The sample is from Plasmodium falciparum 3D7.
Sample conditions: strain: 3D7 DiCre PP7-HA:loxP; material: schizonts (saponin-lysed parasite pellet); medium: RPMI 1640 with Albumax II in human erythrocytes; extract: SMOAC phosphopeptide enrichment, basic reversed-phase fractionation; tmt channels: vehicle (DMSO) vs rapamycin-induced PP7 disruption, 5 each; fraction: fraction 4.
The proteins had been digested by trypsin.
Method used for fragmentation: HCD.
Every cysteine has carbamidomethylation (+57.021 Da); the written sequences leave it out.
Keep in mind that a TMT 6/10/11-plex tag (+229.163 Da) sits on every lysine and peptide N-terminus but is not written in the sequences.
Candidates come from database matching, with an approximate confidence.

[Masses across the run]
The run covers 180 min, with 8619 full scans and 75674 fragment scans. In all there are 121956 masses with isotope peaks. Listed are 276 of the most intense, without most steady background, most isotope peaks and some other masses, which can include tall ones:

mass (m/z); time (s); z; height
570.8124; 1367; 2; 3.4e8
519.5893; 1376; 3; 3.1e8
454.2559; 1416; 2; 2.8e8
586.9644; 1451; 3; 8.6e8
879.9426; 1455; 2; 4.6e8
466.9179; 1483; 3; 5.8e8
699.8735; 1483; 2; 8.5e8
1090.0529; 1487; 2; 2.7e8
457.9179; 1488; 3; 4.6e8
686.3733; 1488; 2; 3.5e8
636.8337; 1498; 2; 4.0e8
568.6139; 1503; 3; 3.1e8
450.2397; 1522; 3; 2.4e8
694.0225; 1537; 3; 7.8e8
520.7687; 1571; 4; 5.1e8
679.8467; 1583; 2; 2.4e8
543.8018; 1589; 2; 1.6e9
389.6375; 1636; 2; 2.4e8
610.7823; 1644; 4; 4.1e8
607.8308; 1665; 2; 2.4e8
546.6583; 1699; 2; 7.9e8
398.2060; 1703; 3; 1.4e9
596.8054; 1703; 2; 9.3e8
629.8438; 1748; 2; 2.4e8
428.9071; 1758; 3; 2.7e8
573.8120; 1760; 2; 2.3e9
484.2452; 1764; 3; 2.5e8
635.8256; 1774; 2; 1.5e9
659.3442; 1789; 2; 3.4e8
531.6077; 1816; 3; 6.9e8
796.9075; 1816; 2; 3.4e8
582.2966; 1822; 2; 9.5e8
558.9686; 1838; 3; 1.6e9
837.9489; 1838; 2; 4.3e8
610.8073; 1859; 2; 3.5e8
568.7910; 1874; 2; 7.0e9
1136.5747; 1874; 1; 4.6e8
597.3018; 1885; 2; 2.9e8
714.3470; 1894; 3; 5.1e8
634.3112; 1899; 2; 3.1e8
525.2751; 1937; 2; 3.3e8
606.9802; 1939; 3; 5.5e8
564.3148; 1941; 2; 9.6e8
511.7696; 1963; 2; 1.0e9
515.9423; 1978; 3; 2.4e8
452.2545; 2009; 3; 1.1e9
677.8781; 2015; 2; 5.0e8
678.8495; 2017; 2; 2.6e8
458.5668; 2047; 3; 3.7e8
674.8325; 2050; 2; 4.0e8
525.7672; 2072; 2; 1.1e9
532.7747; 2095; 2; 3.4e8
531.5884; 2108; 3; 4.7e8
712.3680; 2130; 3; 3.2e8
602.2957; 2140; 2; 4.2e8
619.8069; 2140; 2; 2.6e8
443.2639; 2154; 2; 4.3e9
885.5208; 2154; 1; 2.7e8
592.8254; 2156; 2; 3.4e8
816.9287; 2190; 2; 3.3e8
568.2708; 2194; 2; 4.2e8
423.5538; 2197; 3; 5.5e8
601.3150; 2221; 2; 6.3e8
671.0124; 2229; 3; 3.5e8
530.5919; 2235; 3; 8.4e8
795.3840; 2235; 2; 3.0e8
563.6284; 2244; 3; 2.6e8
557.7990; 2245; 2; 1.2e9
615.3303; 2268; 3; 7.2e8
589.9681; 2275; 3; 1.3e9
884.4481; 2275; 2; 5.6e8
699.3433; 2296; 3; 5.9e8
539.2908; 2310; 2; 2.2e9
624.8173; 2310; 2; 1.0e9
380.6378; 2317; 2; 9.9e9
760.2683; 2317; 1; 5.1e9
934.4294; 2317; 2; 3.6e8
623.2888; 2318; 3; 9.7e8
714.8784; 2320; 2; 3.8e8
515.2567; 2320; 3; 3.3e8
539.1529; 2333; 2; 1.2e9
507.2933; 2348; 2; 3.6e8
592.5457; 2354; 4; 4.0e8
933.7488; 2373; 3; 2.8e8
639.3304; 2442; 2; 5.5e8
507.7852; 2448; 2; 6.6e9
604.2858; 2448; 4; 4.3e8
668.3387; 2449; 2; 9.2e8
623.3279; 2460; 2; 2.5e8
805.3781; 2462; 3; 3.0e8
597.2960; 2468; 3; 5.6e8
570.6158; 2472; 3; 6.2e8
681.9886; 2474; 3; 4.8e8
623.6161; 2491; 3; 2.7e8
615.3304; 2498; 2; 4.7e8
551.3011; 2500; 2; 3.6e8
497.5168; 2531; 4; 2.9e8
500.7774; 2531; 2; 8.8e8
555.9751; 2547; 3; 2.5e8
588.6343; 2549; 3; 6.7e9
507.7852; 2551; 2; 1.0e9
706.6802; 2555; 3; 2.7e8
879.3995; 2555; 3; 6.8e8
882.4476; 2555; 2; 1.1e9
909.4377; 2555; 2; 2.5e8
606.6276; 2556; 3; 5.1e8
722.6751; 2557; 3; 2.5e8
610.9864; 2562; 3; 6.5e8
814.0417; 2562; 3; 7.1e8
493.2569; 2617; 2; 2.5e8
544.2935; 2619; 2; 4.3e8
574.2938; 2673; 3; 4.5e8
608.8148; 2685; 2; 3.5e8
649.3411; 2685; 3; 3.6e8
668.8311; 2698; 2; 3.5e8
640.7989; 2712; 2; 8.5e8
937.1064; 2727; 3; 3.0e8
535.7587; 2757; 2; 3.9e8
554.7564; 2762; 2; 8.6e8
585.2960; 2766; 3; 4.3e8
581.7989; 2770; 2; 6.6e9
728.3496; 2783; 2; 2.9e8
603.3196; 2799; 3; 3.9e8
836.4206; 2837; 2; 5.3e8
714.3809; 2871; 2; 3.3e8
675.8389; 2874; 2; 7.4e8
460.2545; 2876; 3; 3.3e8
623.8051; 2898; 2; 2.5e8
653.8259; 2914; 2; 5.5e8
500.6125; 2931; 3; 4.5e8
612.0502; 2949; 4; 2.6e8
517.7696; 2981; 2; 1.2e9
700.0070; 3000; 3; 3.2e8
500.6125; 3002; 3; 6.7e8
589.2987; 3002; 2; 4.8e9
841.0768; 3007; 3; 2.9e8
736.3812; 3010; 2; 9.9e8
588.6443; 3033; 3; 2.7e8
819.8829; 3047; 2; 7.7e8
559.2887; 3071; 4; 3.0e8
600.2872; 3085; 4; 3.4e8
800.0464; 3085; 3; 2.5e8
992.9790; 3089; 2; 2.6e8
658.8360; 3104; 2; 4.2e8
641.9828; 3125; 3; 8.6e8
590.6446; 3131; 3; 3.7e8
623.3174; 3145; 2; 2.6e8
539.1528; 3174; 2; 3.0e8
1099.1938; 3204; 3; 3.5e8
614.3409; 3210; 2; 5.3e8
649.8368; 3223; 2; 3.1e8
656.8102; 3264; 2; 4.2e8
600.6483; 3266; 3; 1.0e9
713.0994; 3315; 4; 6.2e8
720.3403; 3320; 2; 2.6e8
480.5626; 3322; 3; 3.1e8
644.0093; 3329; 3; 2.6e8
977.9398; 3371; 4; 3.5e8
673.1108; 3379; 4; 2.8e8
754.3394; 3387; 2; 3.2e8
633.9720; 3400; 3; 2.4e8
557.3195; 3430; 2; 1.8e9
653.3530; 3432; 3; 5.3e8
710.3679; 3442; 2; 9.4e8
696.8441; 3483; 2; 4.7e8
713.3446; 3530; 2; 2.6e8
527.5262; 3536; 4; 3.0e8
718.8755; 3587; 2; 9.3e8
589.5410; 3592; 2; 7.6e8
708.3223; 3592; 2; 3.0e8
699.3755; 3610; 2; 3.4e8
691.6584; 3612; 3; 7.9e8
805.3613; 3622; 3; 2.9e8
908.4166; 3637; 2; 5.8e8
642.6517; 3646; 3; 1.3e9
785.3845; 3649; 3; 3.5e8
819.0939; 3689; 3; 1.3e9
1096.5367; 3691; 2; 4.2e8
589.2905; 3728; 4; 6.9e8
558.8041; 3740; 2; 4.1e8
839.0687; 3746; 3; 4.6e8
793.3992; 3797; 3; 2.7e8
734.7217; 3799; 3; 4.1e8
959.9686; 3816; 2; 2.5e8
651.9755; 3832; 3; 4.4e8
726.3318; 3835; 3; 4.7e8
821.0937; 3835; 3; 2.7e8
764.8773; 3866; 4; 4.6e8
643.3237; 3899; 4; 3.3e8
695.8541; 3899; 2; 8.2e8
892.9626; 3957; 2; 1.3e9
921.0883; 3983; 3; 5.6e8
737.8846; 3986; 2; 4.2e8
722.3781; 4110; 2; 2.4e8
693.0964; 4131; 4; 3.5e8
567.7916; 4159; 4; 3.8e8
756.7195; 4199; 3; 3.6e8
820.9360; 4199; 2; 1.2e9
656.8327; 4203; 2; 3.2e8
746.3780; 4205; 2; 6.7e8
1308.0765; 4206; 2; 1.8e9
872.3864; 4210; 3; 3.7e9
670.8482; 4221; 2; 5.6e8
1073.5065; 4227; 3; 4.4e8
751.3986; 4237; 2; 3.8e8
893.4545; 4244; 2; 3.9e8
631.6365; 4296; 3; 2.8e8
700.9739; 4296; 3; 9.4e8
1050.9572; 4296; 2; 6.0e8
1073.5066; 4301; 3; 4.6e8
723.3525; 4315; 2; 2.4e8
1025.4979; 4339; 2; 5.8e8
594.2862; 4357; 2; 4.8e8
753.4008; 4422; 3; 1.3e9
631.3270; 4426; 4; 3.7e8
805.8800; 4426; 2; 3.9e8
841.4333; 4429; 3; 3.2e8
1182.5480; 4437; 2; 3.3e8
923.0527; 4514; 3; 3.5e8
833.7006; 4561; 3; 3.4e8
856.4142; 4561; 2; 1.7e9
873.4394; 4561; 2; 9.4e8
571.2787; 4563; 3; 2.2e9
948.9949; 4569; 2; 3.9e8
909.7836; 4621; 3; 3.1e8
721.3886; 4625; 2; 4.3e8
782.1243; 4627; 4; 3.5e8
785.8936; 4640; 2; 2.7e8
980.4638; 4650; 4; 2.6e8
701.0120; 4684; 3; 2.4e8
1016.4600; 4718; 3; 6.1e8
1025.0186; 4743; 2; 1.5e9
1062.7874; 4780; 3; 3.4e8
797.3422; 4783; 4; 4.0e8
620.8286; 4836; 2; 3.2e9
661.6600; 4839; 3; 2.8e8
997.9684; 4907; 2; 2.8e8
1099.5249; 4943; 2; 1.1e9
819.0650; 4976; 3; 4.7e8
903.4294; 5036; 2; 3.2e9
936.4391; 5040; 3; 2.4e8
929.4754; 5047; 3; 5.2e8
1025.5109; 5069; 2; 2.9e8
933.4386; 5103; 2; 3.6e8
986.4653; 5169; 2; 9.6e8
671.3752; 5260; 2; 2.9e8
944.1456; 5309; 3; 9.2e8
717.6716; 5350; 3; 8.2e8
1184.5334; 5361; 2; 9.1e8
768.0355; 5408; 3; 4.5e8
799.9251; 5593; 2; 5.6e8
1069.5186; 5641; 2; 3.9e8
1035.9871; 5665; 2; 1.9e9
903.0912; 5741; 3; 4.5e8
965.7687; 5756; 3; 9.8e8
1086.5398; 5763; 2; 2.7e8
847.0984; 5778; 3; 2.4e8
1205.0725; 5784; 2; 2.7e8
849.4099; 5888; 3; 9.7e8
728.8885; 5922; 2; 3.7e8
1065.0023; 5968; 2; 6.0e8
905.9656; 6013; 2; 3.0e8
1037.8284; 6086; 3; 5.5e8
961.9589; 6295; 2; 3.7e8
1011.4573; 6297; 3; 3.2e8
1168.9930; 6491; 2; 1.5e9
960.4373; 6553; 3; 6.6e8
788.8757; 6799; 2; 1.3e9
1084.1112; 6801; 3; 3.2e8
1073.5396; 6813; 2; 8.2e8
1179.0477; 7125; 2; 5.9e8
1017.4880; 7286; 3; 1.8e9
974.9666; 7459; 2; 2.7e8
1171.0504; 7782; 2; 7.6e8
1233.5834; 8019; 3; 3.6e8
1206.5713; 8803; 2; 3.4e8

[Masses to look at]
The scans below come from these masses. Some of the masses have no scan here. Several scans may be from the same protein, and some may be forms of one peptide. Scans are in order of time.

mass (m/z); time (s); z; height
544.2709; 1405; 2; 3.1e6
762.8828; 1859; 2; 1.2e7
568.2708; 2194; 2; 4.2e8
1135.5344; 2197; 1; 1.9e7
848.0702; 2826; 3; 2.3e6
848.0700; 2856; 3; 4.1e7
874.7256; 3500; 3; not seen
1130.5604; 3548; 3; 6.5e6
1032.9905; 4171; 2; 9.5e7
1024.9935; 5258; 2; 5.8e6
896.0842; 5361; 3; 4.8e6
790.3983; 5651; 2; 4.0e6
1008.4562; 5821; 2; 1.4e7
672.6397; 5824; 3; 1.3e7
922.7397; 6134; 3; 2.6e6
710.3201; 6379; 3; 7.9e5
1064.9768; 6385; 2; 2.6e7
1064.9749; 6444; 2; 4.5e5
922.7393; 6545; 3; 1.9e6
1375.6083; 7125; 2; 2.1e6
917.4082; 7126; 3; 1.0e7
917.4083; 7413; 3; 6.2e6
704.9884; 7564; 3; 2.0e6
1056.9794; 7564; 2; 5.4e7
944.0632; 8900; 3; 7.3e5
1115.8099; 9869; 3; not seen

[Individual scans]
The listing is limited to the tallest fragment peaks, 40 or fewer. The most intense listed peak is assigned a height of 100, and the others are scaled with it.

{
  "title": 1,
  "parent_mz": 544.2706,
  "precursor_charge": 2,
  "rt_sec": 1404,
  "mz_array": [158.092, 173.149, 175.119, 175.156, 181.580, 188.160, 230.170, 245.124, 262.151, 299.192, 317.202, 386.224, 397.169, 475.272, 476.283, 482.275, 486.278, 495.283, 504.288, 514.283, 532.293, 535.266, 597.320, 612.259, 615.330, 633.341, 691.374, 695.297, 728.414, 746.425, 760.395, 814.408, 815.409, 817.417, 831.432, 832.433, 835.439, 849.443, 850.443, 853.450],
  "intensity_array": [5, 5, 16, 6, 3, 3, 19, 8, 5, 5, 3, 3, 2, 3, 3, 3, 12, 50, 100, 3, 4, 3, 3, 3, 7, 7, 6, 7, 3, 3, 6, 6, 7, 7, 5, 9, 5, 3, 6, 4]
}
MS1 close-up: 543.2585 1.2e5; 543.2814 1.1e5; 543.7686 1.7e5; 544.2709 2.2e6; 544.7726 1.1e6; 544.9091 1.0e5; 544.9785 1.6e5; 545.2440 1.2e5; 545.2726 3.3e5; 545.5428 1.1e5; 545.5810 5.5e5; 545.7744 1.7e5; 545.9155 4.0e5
Best match: S[Phospho]SQTISR
ID confidence: 95%
Protein: Protein CINCH (PF3D7_0407800, Q9U0K8)
Ion assignments: 158.092 [y1-NH3], 175.119 [y1], 230.170 [cleaved tag], 245.124 [y2-NH3], 262.151 [y2], 386.224 [b2-H3PO4], 397.169 [b1], 476.283 [y4], 495.283 [precursor-H3PO4²⁺], 514.283 [b3-H3PO4], 535.266 [precursor-H2O²⁺], 612.259 [b3], 615.330 [b4-H3PO4], 691.374 [y6], 695.297 [b4-H2O], 728.414 [b5-H3PO4]

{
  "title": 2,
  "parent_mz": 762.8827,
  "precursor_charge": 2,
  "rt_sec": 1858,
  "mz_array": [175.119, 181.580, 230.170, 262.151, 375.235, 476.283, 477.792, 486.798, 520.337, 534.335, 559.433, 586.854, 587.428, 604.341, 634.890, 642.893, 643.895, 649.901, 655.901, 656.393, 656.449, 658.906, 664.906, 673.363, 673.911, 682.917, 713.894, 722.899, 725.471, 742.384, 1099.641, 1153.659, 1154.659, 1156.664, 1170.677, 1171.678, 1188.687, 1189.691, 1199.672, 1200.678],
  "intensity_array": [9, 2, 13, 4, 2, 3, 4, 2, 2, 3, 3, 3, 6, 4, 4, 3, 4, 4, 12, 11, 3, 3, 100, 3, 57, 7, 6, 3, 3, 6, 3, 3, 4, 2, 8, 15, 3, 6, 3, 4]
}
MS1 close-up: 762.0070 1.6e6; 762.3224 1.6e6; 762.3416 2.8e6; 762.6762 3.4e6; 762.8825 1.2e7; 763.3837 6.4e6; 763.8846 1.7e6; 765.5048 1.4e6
Relative to scan 1, this peptide measures about 437.22 Da heavier. Shared peaks include scan 1's y1, y2 and y4.
Best match: KS[Phospho]S[Phospho]QTISR
ID confidence: 90%
Protein: Protein CINCH (PF3D7_0407800, Q9U0K8)
Ion assignments: 175.119 [y1], 230.170 [cleaved tag], 262.151 [y2], 375.235 [y3], 476.283 [y4], 559.433 [a1], 587.428 [b1], 604.341 [y5], 656.449 [b2-H3PO4], 673.363 [y6-H3PO4], 713.894 [precursor-H3PO4²⁺]

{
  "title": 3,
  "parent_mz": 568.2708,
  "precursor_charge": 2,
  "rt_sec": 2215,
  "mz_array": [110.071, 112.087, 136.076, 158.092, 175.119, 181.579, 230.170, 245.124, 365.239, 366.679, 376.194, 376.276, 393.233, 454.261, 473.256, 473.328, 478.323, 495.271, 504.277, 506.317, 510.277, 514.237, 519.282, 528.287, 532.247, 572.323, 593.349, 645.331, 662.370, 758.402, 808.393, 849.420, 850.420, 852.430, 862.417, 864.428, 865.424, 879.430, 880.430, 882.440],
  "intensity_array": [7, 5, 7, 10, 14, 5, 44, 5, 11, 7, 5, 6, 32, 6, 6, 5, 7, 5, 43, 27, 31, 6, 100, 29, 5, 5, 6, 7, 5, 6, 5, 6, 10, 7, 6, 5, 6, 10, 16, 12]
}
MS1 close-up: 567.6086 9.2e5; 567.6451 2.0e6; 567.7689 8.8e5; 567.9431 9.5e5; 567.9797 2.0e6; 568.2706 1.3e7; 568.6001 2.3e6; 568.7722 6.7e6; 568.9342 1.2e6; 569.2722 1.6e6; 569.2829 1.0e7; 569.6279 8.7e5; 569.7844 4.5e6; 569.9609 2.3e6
Best match: YLSS[Phospho]NSR
ID confidence: 95%
Protein: Protein CINCH (PF3D7_0407800, Q9U0K8)
Ion assignments: 112.087 [imm(R-NH3)], 136.076 [imm(Y)], 158.092 [y1-NH3], 175.119 [y1], 230.170 [cleaved tag], 245.124 [y2-NH3], 365.239 [a1], 376.194 [y3], 393.233 [b1], 478.323 [a2], 506.317 [b2], 519.282 [precursor-H3PO4²⁺], 532.247 [y5-H3PO4], 593.349 [b3], 645.331 [y6-H3PO4], 662.370 [b4-H3PO4]

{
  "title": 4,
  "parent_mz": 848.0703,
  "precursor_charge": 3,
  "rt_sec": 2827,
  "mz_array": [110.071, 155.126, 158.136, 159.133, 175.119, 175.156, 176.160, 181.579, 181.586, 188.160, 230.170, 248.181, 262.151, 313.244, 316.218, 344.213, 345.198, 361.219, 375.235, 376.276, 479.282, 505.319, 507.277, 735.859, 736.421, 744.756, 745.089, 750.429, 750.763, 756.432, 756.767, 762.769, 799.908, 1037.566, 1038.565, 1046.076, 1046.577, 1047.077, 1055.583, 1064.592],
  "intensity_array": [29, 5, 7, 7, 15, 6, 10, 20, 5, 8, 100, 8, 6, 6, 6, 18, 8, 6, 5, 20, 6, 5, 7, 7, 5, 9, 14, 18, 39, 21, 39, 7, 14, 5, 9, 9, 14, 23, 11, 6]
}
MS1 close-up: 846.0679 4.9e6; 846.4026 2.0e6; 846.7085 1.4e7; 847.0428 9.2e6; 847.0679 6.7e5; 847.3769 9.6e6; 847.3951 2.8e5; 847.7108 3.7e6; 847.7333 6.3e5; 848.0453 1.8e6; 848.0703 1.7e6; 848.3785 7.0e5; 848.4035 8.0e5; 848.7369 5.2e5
Best match: NYS[Phospho]ESKKS[Phospho]S[Phospho]QTISR
ID confidence: 10%
Alternatives: NYS[Phospho]ES[Phospho]KKSS[Phospho]QTISR (10%); NYS[Phospho]ES[Phospho]KKS[Phospho]SQTISR (10%); NYS[Phospho]ESKKSS[Phospho]QT[Phospho]ISR (10%); other (60%)
The site of the modification is ambiguous.
Protein: Protein CINCH (PF3D7_0407800, Q9U0K8), if the peptide is right
Ion assignments under the best match: 175.119 [y1], 230.170 [cleaved tag], 262.151 [y2], 316.218 [a1], 344.213 [b1], 375.235 [y3], 479.282 [a2], 507.277 [b2]

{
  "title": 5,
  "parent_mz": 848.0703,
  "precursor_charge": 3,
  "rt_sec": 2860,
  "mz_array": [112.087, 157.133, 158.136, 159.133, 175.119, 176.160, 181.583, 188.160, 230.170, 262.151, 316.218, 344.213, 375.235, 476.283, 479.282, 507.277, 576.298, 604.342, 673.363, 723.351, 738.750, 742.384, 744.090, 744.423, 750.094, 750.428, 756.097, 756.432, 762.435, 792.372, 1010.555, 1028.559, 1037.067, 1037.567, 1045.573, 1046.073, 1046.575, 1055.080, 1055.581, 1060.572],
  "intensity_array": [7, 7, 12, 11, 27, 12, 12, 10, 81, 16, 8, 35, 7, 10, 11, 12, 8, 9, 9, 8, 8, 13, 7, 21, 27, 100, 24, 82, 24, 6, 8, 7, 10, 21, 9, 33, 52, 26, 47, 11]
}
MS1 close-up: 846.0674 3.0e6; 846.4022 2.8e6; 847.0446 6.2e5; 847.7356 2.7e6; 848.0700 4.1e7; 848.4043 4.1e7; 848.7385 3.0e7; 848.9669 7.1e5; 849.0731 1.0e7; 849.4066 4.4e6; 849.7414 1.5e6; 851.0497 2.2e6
Relative to scan 2, this peptide measures about 1017.44 Da heavier. The peaks in common include scan 2's y1, y2, y3, y4 and y5.
Best match: NYSES[Phospho]KKS[Phospho]S[Phospho]QTISR
ID confidence: 70%
Alternatives: NYS[Phospho]ESKKS[Phospho]S[Phospho]QTISR (20%)
The site of the modification is ambiguous.
Protein: Protein CINCH (PF3D7_0407800, Q9U0K8)
Ion assignments under the best match: 112.087 [imm(R-NH3)], 175.119 [y1], 230.170 [cleaved tag], 262.151 [y2], 316.218 [a1], 344.213 [b1], 375.235 [y3], 476.283 [y4], 479.282 [a2], 507.277 [b2], 576.298 [b3-H2O], 604.342 [y5], 673.363 [y6-H3PO4], 723.351 [b4], 792.372 [b5-H3PO4]

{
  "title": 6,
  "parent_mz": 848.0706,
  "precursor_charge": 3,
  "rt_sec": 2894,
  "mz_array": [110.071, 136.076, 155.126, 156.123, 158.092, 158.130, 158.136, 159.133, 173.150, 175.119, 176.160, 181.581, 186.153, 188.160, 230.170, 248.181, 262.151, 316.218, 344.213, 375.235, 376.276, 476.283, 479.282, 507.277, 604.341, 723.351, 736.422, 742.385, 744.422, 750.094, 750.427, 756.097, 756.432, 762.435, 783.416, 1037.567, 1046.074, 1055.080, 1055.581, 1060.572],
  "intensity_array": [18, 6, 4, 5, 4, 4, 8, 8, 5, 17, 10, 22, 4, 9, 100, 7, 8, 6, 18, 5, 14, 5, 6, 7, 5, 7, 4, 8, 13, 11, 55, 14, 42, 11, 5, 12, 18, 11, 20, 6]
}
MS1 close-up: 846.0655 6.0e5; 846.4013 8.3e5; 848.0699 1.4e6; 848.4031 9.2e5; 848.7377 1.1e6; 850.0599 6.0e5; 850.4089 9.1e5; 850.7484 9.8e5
Compared with scan 2, the neutral mass is about 1017.44 Da heavier. The peaks in common include that scan's y1, y2, y3, y4 and y5.
Best match: NYSES[Phospho]KKS[Phospho]S[Phospho]QTISR
ID confidence: 70%
Alternatives: NYS[Phospho]ESKKS[Phospho]S[Phospho]QTISR (10%); NYS[Phospho]ES[Phospho]KKSS[Phospho]QTISR (10%); NYS[Phospho]ES[Phospho]KKS[Phospho]SQTISR (5%)
The site of the modification is ambiguous.
Protein: Protein CINCH (PF3D7_0407800, Q9U0K8)
Ion assignments under the best match: 136.076 [imm(Y)], 158.092 [y1-NH3], 175.119 [y1], 230.170 [cleaved tag], 262.151 [y2], 316.218 [a1], 344.213 [b1], 375.235 [y3], 476.283 [y4], 479.282 [a2], 507.277 [b2], 604.341 [y5], 723.351 [b4]

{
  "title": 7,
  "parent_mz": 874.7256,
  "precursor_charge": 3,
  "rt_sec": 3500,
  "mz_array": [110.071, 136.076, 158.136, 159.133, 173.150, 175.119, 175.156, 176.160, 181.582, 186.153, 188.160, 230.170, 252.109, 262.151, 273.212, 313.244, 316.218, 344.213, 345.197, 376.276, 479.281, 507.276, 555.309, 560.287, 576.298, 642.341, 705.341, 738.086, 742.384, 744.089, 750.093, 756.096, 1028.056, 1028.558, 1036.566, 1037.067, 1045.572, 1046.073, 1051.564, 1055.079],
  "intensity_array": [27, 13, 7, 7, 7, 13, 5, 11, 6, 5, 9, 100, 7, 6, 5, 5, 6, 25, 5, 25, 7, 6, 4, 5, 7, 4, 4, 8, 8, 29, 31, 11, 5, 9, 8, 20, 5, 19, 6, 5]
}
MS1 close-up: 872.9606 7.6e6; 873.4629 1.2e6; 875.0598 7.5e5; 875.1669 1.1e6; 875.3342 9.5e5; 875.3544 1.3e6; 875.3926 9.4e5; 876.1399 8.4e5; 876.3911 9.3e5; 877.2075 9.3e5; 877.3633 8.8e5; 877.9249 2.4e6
Best match: NYS[Phospho]ES[Phospho]KKS[Phospho]S[Phospho]QTISR
ID confidence: 15%
Alternatives: NYS[Phospho]ES[Phospho]KKSS[Phospho]QT[Phospho]ISR (10%); NYS[Phospho]ESKKS[Phospho]S[Phospho]QT[Phospho]ISR (10%); NYS[Phospho]ES[Phospho]KKS[Phospho]SQT[Phospho]ISR (10%); other (55%)
The site of the modification is ambiguous.
Protein: Protein CINCH (PF3D7_0407800, Q9U0K8), if the peptide is right
Ion assignments under the best match: 136.076 [imm(Y)], 175.119 [y1], 230.170 [cleaved tag], 262.151 [y2], 316.218 [a1], 344.213 [b1], 479.281 [a2], 507.276 [b2], 576.298 [b3-H3PO4], 705.341 [b4-H3PO4]

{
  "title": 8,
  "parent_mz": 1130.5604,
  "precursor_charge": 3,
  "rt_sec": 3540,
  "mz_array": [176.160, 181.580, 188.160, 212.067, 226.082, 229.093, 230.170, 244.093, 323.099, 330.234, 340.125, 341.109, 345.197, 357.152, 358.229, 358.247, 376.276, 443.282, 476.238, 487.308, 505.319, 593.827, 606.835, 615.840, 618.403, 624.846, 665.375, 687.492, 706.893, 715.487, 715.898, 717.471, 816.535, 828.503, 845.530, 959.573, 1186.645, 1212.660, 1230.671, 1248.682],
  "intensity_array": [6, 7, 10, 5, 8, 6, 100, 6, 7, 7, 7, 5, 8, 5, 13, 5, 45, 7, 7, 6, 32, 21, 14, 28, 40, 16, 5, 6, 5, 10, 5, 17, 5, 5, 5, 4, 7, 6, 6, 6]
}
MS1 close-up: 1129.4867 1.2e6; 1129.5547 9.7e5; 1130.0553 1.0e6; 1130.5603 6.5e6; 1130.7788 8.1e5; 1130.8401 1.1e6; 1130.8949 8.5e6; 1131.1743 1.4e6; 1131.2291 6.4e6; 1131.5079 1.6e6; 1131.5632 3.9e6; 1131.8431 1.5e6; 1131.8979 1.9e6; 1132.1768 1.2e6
Best match: QKTS[Phospho]TEDVTTSNENNENNQVLEK
ID confidence: 80%
Alternatives: QKTST[Phospho]EDVTTSNENNENNQVLEK (5%); QKTSTEDVT[Phospho]TSNENNENNQVLEK (5%)
The site of the modification is ambiguous.
Protein: UBX domain-containing protein, putative (PF3D7_0934700, Q8I2H1)
Ion assignments under the best match: 226.082 [int(NE-H2O)], 229.093 [int(NN)], 230.170 [cleaved tag], 244.093 [int(NE)], 330.234 [a1], 357.152 [int(NNQ)], 358.229 [b1], 358.247 [b2²⁺], 376.276 [y1], 443.282 [b4-H3PO4²⁺], 487.308 [y2-H2O], 505.319 [y2], 615.840 [b7-H3PO4²⁺], 618.403 [y3], 665.375 [b8-H3PO4²⁺], 687.492 [a2], 715.487 [b2], 715.898 [b9-H3PO4²⁺], 717.471 [y4], 816.535 [b3], 828.503 [y5-NH3], 845.530 [y5], 959.573 [y6], 1230.671 [b7-H3PO4]

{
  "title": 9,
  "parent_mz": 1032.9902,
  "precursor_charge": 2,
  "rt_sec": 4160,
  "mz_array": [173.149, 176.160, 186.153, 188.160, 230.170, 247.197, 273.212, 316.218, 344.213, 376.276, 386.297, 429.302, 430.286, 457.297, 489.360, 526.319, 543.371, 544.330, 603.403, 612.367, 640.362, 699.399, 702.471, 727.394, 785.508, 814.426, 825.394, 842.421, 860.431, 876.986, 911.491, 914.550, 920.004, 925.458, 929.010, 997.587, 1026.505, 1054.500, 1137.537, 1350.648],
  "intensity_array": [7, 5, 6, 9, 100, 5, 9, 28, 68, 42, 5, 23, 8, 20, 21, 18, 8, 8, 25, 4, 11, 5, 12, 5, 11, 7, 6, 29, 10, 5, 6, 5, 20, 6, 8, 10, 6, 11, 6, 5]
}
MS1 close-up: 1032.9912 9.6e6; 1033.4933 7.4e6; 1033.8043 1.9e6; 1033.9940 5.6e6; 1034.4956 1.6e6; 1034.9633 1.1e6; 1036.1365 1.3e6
Best match: NISNS[Phospho]DM[Oxidation]EM[Oxidation]VNLK
ID confidence: 85%
Alternatives: NIS[Phospho]NSDM[Oxidation]EM[Oxidation]VNLK (15%)
The site of the modification is ambiguous.
Protein: Protein CINCH (PF3D7_0407800, Q9U0K8)
Ion assignments under the best match: 230.170 [cleaved tag], 316.218 [a1], 344.213 [b1], 376.276 [y1], 429.302 [a2], 457.297 [b2], 489.360 [y2], 526.319 [b3-H2O], 544.330 [b3], 603.403 [y3], 640.362 [b4-H2O], 702.471 [y4], 727.394 [b5-H3PO4], 785.508 [y5-CH4SO], 842.421 [b6-H3PO4], 914.550 [y6-CH4SO]

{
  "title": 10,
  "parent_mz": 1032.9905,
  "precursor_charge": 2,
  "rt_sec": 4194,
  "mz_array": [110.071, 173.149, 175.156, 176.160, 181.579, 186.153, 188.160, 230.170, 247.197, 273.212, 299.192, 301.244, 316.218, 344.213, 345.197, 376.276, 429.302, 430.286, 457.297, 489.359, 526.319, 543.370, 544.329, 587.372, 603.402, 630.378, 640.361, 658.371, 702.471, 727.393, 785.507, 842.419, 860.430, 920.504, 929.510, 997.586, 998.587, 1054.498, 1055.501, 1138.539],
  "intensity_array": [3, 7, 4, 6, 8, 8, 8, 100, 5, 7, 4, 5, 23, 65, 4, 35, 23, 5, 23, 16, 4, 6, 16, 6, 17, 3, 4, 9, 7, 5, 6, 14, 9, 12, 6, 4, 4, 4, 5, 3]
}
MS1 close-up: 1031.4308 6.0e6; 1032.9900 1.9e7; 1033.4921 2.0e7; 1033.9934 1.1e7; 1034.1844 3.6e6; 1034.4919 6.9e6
Same precursor as scan 9. The peaks in common include that scan's b1, b2, b3, y1, y2, y3 and y4.
Best match: NISNS[Phospho]DM[Oxidation]EM[Oxidation]VNLK
ID confidence: 99%
Protein: Protein CINCH (PF3D7_0407800, Q9U0K8)
Ion assignments: 230.170 [cleaved tag], 316.218 [a1], 344.213 [b1], 376.276 [y1], 429.302 [a2], 457.297 [b2], 489.359 [y2], 526.319 [b3-H2O], 544.329 [b3], 603.402 [y3], 630.378 [a4], 640.361 [b4-H2O], 658.371 [b4], 702.471 [y4], 727.393 [b5-H3PO4], 785.507 [y5-CH4SO], 842.419 [b6-H3PO4]

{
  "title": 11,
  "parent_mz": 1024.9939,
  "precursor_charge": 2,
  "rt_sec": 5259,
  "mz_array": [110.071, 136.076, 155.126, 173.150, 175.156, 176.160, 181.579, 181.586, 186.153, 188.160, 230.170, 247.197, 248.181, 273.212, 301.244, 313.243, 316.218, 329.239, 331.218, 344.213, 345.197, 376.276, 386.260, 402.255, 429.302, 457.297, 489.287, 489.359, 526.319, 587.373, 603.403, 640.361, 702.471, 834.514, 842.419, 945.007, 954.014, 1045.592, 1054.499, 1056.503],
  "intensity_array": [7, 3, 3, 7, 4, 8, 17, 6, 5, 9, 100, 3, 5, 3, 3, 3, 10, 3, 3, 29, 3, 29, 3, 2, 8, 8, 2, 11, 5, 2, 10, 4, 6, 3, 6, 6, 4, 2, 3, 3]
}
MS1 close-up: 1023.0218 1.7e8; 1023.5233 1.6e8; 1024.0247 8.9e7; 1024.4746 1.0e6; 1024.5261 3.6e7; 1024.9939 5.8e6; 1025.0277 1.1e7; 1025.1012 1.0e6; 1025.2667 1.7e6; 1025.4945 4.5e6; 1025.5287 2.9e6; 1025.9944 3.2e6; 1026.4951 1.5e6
Compared with scan 9, the neutral mass is about 15.99 Da lighter. Recurring here: that scan's b1, b2, y1, y2, y3 and y4.
Best match: NIS[Phospho]NSDM[Oxidation]EMVNLK
ID confidence: 75%
Alternatives: NISNS[Phospho]DM[Oxidation]EMVNLK (15%); NISNS[Phospho]DMEM[Oxidation]VNLK (10%)
The site of the modification is ambiguous.
Protein: Protein CINCH (PF3D7_0407800, Q9U0K8)
Ion assignments under the best match: 230.170 [cleaved tag], 316.218 [a1], 344.213 [b1], 376.276 [y1], 429.302 [a2], 457.297 [b2], 489.359 [y2], 526.319 [b3-H3PO4], 603.403 [y3], 640.361 [b4-H3PO4], 702.471 [y4], 842.419 [b6-H3PO4], 1045.592 [y7-CH4SO]

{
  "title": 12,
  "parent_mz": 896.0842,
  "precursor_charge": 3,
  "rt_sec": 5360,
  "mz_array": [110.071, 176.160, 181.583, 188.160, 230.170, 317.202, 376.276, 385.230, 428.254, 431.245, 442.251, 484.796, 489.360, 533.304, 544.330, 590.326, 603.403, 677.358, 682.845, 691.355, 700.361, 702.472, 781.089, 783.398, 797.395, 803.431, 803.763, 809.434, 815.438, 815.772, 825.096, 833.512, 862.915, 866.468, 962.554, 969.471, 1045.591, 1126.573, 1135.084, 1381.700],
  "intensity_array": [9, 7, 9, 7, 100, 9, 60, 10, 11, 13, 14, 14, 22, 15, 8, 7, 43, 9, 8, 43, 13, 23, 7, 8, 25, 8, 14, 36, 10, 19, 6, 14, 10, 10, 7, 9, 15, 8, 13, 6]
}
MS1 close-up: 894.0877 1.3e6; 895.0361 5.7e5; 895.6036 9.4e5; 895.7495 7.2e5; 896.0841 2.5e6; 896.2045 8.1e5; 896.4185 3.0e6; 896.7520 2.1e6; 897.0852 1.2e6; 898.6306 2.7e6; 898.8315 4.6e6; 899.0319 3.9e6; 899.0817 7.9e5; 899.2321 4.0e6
Against scan 10, this peptide measures about 621.26 Da heavier. Shared peaks include that scan's y1, y2, y3 and y4.
Best match: SNIS[Phospho]RNISNS[Phospho]DM[Oxidation]EMVNLK
ID confidence: 55%
Alternatives: SNIS[Phospho]RNIS[Phospho]NSDM[Oxidation]EMVNLK (45%)
The site of the modification is ambiguous.
Protein: Protein CINCH (PF3D7_0407800, Q9U0K8)
Ion assignments under the best match: 230.170 [cleaved tag], 317.202 [b1], 376.276 [y1], 385.230 [b5-H3PO4²⁺], 431.245 [b2], 442.251 [b6-H3PO4²⁺], 489.360 [y2], 544.330 [b3], 603.403 [y3], 702.472 [y4], 833.512 [y5], 962.554 [y6], 1045.591 [y7-CH4SO]

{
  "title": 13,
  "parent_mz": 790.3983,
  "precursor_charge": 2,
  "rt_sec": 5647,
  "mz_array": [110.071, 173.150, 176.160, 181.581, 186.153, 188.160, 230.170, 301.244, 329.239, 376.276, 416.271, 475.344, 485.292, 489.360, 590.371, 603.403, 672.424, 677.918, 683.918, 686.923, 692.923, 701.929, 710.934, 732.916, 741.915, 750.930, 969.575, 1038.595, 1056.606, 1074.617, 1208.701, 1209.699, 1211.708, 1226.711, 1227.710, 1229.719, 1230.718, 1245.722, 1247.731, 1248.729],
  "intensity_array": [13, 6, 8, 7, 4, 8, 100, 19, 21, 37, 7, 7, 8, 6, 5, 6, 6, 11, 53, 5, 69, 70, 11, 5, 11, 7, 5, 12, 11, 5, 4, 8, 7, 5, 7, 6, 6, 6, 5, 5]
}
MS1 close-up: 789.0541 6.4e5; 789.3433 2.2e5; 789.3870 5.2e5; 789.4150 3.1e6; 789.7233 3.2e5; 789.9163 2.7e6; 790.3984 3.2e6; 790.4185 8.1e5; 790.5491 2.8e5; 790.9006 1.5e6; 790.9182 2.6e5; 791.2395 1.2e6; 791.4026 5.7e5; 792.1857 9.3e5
Best match: VSS[Phospho]NLS[Phospho]NIK
ID confidence: 65%
Alternatives: other (35%)
Protein: Protein CINCH (PF3D7_0407800, Q9U0K8), if the peptide is right
Ion assignments: 230.170 [cleaved tag], 301.244 [a1], 329.239 [b1], 376.276 [y1], 416.271 [b2], 485.292 [b3-H3PO4], 489.360 [y2], 603.403 [y3], 672.424 [y4-H3PO4]

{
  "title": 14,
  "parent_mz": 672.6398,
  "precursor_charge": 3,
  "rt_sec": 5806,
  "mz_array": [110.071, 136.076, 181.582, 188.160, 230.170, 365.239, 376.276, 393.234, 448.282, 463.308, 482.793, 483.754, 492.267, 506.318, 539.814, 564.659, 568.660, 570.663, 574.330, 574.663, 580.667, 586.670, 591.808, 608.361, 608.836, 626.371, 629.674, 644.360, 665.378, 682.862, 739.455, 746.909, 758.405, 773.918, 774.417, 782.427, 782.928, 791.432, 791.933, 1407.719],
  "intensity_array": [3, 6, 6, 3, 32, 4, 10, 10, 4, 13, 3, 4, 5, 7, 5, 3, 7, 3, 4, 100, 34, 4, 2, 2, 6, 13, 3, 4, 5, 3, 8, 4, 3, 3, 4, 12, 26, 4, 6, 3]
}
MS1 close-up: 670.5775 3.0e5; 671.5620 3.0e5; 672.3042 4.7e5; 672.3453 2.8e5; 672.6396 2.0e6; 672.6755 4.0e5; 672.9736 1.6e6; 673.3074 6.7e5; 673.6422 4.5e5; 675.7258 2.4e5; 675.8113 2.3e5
Best match: YLS[Phospho]S[Phospho]NS[Phospho]RLYSK
ID confidence: 99%
Protein: Protein CINCH (PF3D7_0407800, Q9U0K8)
Ion assignments: 136.076 [imm(Y)], 230.170 [cleaved tag], 365.239 [a1], 376.276 [y1], 393.234 [b1], 448.282 [y5²⁺], 463.308 [y2], 482.793 [y6-H3PO4²⁺], 506.318 [b2], 539.814 [y7-H3PO4²⁺], 608.361 [y3-H2O], 626.371 [y3], 739.455 [y4]

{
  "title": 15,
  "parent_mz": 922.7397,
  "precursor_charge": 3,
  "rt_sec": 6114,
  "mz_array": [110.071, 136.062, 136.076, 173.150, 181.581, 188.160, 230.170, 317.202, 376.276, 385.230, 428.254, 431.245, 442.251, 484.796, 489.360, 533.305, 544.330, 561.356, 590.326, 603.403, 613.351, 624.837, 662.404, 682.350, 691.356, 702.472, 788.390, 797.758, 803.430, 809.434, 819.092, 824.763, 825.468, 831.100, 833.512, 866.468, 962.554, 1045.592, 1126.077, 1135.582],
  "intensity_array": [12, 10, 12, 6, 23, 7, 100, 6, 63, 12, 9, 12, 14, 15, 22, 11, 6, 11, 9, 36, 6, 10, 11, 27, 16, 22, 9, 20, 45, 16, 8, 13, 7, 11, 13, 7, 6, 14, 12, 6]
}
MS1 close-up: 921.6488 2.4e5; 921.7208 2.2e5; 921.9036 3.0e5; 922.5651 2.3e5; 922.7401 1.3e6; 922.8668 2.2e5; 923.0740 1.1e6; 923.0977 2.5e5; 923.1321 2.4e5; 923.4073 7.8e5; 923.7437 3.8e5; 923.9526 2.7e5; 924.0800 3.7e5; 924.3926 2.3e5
Compared with scan 10, the neutral mass is about 701.23 Da heavier. Shared peaks include that scan's y1, y2, y3 and y4.
Best match: SNIS[Phospho]RNIS[Phospho]NS[Phospho]DM[Oxidation]EMVNLK
ID confidence: 95%
Protein: Protein CINCH (PF3D7_0407800, Q9U0K8)
Ion assignments: 230.170 [cleaved tag], 317.202 [b1], 376.276 [y1], 385.230 [b5-H3PO4²⁺], 431.245 [b2], 442.251 [b6-H3PO4²⁺], 489.360 [y2], 544.330 [b3], 603.403 [y3], 613.351 [b4-H3PO4], 702.472 [y4], 833.512 [y5], 962.554 [y6], 1045.592 [y7-CH4SO]

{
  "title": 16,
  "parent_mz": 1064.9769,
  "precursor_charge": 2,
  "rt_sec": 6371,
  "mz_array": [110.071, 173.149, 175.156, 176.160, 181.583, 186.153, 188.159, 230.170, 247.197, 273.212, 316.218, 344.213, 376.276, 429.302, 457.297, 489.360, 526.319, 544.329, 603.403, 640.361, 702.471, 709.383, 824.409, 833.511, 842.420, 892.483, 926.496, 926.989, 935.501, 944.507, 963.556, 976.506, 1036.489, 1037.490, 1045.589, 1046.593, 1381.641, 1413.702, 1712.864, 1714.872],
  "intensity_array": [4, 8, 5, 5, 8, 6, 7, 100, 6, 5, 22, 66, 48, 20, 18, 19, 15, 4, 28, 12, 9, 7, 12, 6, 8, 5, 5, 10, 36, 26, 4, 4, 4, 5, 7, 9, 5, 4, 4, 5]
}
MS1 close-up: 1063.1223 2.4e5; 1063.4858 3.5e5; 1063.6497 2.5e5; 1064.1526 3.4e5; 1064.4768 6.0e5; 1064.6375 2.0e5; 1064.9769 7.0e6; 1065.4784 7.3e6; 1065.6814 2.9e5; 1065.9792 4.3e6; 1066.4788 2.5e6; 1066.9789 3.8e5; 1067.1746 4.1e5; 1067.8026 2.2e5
Against scan 10, the neutral mass is about 63.97 Da heavier. The peaks in common include scan 10's b1, b2, y1, y2, y3 and y4.
Best match: NIS[Phospho]NS[Phospho]DM[Oxidation]EMVNLK
ID confidence: 98%
Protein: Protein CINCH (PF3D7_0407800, Q9U0K8)
Ion assignments: 230.170 [cleaved tag], 316.218 [a1], 344.213 [b1], 376.276 [y1], 429.302 [a2], 457.297 [b2], 489.360 [y2], 526.319 [b3-H3PO4], 603.403 [y3], 640.361 [b4-H3PO4], 702.471 [y4], 833.511 [y5], 1045.589 [y7-CH4SO], 1046.593 [y7-CH4SO+i]

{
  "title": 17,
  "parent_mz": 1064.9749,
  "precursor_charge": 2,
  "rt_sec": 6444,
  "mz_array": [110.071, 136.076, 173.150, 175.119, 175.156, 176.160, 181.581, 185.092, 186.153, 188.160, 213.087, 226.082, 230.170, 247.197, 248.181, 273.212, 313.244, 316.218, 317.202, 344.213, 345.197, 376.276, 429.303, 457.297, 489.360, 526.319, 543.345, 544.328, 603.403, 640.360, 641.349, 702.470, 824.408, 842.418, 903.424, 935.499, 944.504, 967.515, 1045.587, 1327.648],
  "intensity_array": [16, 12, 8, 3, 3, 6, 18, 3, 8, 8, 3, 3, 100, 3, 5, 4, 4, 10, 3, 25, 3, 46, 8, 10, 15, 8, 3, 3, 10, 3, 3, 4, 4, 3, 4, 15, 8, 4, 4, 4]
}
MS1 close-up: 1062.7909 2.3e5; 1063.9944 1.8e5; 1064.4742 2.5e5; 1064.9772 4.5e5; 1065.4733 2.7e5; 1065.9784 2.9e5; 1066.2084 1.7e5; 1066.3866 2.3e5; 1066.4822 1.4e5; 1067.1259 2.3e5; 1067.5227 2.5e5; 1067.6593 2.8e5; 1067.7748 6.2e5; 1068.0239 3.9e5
Same precursor as scan 16. Shared peaks include that scan's b1, b2, y1, y2, y3 and y4.
Best match: NIS[Phospho]NS[Phospho]DM[Oxidation]EMVNLK
ID confidence: 60%
Alternatives: NIS[Phospho]NS[Phospho]DMEM[Oxidation]VNLK (40%)
The site of the modification is ambiguous.
Protein: Protein CINCH (PF3D7_0407800, Q9U0K8)
Ion assignments under the best match: 230.170 [cleaved tag], 316.218 [a1], 344.213 [b1], 376.276 [y1], 429.303 [a2], 457.297 [b2], 489.360 [y2], 526.319 [b3-H3PO4], 603.403 [y3], 640.360 [b4-H3PO4], 702.470 [y4], 1045.587 [y7-CH4SO]

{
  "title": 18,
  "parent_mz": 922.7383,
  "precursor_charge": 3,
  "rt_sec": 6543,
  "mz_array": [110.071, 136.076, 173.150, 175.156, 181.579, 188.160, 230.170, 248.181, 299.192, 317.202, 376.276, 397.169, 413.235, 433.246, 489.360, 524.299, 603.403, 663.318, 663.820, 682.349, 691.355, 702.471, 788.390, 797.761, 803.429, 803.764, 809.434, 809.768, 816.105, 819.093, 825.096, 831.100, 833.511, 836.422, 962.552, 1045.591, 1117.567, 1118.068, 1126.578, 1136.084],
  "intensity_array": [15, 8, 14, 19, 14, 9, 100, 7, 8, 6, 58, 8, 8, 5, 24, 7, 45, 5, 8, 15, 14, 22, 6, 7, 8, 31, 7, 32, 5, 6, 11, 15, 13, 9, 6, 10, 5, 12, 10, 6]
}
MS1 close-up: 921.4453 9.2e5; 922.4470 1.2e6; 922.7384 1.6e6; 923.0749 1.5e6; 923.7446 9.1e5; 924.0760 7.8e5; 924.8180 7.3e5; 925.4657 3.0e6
Best match: S[Phospho]NIS[Phospho]RNISNS[Phospho]DM[Oxidation]EMVNLK
ID confidence: 30%
Alternatives: S[Phospho]NISRNIS[Phospho]NS[Phospho]DM[Oxidation]EMVNLK (25%); S[Phospho]NIS[Phospho]RNIS[Phospho]NSDM[Oxidation]EMVNLK (25%); SNIS[Phospho]RNIS[Phospho]NS[Phospho]DM[Oxidation]EMVNLK (5%); other (15%)
The site of the modification is ambiguous.
Protein: Protein CINCH (PF3D7_0407800, Q9U0K8)
Ion assignments under the best match: 230.170 [cleaved tag], 376.276 [y1], 397.169 [b1], 413.235 [b2-H3PO4], 489.360 [y2], 603.403 [y3], 702.471 [y4], 833.511 [y5], 962.552 [y6], 1045.591 [y7-CH4SO]

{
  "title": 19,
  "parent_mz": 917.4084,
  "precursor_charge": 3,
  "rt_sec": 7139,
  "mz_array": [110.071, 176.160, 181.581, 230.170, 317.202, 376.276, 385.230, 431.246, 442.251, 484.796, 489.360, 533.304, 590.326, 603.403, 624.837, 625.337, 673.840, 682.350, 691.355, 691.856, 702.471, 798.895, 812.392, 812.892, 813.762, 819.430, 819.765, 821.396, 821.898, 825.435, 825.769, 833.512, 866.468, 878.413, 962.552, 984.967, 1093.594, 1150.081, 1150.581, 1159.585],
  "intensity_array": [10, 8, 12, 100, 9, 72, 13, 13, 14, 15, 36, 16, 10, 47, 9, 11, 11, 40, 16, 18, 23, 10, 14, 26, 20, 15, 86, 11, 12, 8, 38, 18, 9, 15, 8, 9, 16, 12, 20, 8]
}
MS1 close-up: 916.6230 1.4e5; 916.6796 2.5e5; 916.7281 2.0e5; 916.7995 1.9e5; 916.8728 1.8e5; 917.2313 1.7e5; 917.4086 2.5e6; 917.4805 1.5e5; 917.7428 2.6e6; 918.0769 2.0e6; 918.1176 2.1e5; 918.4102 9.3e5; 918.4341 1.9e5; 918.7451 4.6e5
Relative to scan 15, the neutral mass is about 15.99 Da lighter. The peaks in common include scan 15's b1, b2, y1, y2, y3, y4, y5 and y6.
Best match: SNIS[Phospho]RNIS[Phospho]NS[Phospho]DMEMVNLK
ID confidence: 95%
Protein: Protein CINCH (PF3D7_0407800, Q9U0K8)
Ion assignments: 230.170 [cleaved tag], 317.202 [b1], 376.276 [y1], 385.230 [b5-H3PO4²⁺], 431.246 [b2], 442.251 [b6-H3PO4²⁺], 489.360 [y2], 603.403 [y3], 702.471 [y4], 833.512 [y5], 962.552 [y6], 1093.594 [y7]

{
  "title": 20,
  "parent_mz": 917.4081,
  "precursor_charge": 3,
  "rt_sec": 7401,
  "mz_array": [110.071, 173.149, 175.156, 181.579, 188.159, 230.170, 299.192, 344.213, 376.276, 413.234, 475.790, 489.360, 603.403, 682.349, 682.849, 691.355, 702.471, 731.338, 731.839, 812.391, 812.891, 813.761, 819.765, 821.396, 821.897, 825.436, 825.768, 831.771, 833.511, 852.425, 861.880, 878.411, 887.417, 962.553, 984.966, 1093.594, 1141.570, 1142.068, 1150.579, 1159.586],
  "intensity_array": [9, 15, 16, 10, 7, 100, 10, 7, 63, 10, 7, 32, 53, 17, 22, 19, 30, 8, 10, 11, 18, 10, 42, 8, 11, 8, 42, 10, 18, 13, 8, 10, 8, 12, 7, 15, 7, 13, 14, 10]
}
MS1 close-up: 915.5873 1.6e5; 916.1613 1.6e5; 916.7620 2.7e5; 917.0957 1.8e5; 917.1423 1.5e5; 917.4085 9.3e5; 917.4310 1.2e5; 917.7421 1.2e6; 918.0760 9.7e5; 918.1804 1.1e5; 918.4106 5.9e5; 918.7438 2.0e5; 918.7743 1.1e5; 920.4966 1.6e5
Best match: S[Phospho]NIS[Phospho]RNIS[Phospho]NSDMEMVNLK
ID confidence: 35%
Alternatives: S[Phospho]NIS[Phospho]RNISNS[Phospho]DMEMVNLK (25%); S[Phospho]NISRNIS[Phospho]NS[Phospho]DMEMVNLK (25%); other (15%)
The site of the modification is ambiguous.
Protein: Protein CINCH (PF3D7_0407800, Q9U0K8)
Ion assignments under the best match: 230.170 [cleaved tag], 376.276 [y1], 413.234 [b2-H3PO4], 489.360 [y2], 603.403 [y3], 702.471 [y4], 833.511 [y5], 962.553 [y6], 1093.594 [y7]

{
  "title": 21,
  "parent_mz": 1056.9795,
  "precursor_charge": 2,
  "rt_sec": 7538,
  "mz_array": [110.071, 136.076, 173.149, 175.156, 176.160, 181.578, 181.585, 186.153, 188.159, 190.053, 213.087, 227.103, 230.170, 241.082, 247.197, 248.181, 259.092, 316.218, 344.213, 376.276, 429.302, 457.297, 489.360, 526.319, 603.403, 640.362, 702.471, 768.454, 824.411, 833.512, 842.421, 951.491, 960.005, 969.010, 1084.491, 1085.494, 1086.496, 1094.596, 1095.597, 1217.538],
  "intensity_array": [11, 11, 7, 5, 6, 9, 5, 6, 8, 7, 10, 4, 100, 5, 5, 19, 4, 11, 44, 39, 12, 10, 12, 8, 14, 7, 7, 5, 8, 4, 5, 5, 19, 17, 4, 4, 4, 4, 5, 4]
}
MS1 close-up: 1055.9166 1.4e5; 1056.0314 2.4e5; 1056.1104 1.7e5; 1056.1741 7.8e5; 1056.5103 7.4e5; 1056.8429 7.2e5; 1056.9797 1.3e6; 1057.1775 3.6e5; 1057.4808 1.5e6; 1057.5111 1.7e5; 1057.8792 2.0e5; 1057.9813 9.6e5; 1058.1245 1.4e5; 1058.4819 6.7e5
Compared with scan 16, this peptide measures about 15.99 Da lighter. The peaks in common include that scan's b1, b2, y1, y2, y3, y4 and y5.
Best match: NIS[Phospho]NS[Phospho]DMEMVNLK
ID confidence: 99%
Protein: Protein CINCH (PF3D7_0407800, Q9U0K8)
Ion assignments: 230.170 [cleaved tag], 316.218 [a1], 344.213 [b1], 376.276 [y1], 429.302 [a2], 457.297 [b2], 489.360 [y2], 526.319 [b3-H3PO4], 603.403 [y3], 640.362 [b4-H3PO4], 702.471 [y4], 833.512 [y5]

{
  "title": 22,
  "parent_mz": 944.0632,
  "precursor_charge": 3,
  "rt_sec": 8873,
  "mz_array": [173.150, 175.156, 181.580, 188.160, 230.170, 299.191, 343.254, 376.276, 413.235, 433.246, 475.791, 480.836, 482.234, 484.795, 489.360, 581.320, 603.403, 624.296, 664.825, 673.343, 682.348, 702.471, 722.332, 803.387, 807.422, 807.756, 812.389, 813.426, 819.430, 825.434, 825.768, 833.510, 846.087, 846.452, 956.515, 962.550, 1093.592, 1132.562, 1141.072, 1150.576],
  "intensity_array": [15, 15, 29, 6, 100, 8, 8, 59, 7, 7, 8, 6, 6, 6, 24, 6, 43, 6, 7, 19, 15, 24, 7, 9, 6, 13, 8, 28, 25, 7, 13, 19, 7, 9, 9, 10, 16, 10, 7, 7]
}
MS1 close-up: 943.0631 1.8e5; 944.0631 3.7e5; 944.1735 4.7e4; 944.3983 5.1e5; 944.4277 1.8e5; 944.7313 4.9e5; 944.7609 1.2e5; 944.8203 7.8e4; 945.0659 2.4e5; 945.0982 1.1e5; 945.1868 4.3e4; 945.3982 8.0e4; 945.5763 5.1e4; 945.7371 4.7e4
Compared with scan 19, the neutral mass is about 79.96 Da heavier. The peaks in common include that scan's y1, y2, y3, y4, y5, y6 and y7.
Best match: S[Phospho]NIS[Phospho]RNIS[Phospho]NS[Phospho]DMEMVNLK
ID confidence: 98%
Protein: Protein CINCH (PF3D7_0407800, Q9U0K8)
Ion assignments: 230.170 [cleaved tag], 376.276 [y1], 413.235 [b2-H3PO4], 482.234 [b6-H3PO4²⁺], 489.360 [y2], 603.403 [y3], 624.296 [b3], 702.471 [y4], 833.510 [y5], 962.550 [y6], 1093.592 [y7]

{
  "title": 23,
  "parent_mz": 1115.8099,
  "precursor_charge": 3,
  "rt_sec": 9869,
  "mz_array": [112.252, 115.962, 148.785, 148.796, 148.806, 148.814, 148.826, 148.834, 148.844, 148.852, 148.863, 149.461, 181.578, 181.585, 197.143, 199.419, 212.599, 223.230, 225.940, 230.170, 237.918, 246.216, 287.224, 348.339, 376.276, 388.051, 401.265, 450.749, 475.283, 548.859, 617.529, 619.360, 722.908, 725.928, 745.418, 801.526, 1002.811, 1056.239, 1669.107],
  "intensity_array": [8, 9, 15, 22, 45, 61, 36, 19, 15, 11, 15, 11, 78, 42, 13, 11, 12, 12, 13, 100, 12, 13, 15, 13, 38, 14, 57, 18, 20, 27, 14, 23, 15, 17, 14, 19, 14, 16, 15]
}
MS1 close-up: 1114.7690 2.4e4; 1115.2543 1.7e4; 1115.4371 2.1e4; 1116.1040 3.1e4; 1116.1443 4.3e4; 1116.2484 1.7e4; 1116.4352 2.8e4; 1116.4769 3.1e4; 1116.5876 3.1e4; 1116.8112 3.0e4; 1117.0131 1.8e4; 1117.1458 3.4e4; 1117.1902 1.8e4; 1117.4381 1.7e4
Best match: no reliable match

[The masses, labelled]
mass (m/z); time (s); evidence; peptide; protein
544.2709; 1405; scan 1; S[Phospho]SQTISR; Protein CINCH (Q9U0K8)
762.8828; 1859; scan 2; KS[Phospho]S[Phospho]QTISR; Protein CINCH (Q9U0K8)
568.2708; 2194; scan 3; YLSS[Phospho]NSR; Protein CINCH (Q9U0K8)
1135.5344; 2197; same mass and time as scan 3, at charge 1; YLSS[Phospho]NSR; Protein CINCH (Q9U0K8)
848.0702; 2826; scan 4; NYS[Phospho]ESKKS[Phospho]S[Phospho]QTISR (only a guess); Protein CINCH (Q9U0K8), if the peptide is right
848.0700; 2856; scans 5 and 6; NYSES[Phospho]KKS[Phospho]S[Phospho]QTISR (site uncertain); Protein CINCH (Q9U0K8)
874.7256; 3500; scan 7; NYS[Phospho]ES[Phospho]KKS[Phospho]S[Phospho]QTISR (only a guess); Protein CINCH (Q9U0K8), if the peptide is right
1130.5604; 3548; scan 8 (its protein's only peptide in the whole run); QKTS[Phospho]TEDVTTSNENNENNQVLEK (site uncertain); UBX domain-containing protein, putative (Q8I2H1) (rests on one peptide)
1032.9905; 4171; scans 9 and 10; NISNS[Phospho]DM[Oxidation]EM[Oxidation]VNLK; Protein CINCH (Q9U0K8)
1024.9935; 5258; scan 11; NIS[Phospho]NSDM[Oxidation]EMVNLK (site uncertain); Protein CINCH (Q9U0K8)
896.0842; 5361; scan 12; SNIS[Phospho]RNISNS[Phospho]DM[Oxidation]EMVNLK (site uncertain); Protein CINCH (Q9U0K8)
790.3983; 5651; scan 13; VSS[Phospho]NLS[Phospho]NIK (uncertain); Protein CINCH (Q9U0K8), if the peptide is right
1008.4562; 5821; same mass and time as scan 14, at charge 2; YLS[Phospho]S[Phospho]NS[Phospho]RLYSK; Protein CINCH (Q9U0K8)
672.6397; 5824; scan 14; YLS[Phospho]S[Phospho]NS[Phospho]RLYSK; Protein CINCH (Q9U0K8)
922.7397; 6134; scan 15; SNIS[Phospho]RNIS[Phospho]NS[Phospho]DM[Oxidation]EMVNLK; Protein CINCH (Q9U0K8)
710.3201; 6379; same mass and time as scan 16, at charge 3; NIS[Phospho]NS[Phospho]DM[Oxidation]EMVNLK; Protein CINCH (Q9U0K8)
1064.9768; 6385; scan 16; NIS[Phospho]NS[Phospho]DM[Oxidation]EMVNLK; Protein CINCH (Q9U0K8)
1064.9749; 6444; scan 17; NIS[Phospho]NS[Phospho]DM[Oxidation]EMVNLK (site uncertain); Protein CINCH (Q9U0K8)
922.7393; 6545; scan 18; S[Phospho]NIS[Phospho]RNISNS[Phospho]DM[Oxidation]EMVNLK (site uncertain); Protein CINCH (Q9U0K8)
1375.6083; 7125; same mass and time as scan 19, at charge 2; SNIS[Phospho]RNIS[Phospho]NS[Phospho]DMEMVNLK; Protein CINCH (Q9U0K8)
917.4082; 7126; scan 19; SNIS[Phospho]RNIS[Phospho]NS[Phospho]DMEMVNLK; Protein CINCH (Q9U0K8)
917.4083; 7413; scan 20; S[Phospho]NIS[Phospho]RNIS[Phospho]NSDMEMVNLK (site uncertain); Protein CINCH (Q9U0K8)
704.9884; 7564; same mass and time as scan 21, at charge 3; NIS[Phospho]NS[Phospho]DMEMVNLK; Protein CINCH (Q9U0K8)
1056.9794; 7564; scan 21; NIS[Phospho]NS[Phospho]DMEMVNLK; Protein CINCH (Q9U0K8)
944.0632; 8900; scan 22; S[Phospho]NIS[Phospho]RNIS[Phospho]NS[Phospho]DMEMVNLK; Protein CINCH (Q9U0K8)
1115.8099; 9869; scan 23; unlabelled; -

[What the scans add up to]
- Scans 1, 2, 3, 5, 6, 9, 10, 11, 12, 14, 15, 16, 17, 18, 19, 20, 21 and 22: 7 peptides of Protein CINCH (PF3D7_0407800, Q9U0K8). These scans cover residues 1848-1858, 1868-1885 and 1932-1945 of its 1960 residues. Scans 4, 7 and 13 may belong here too.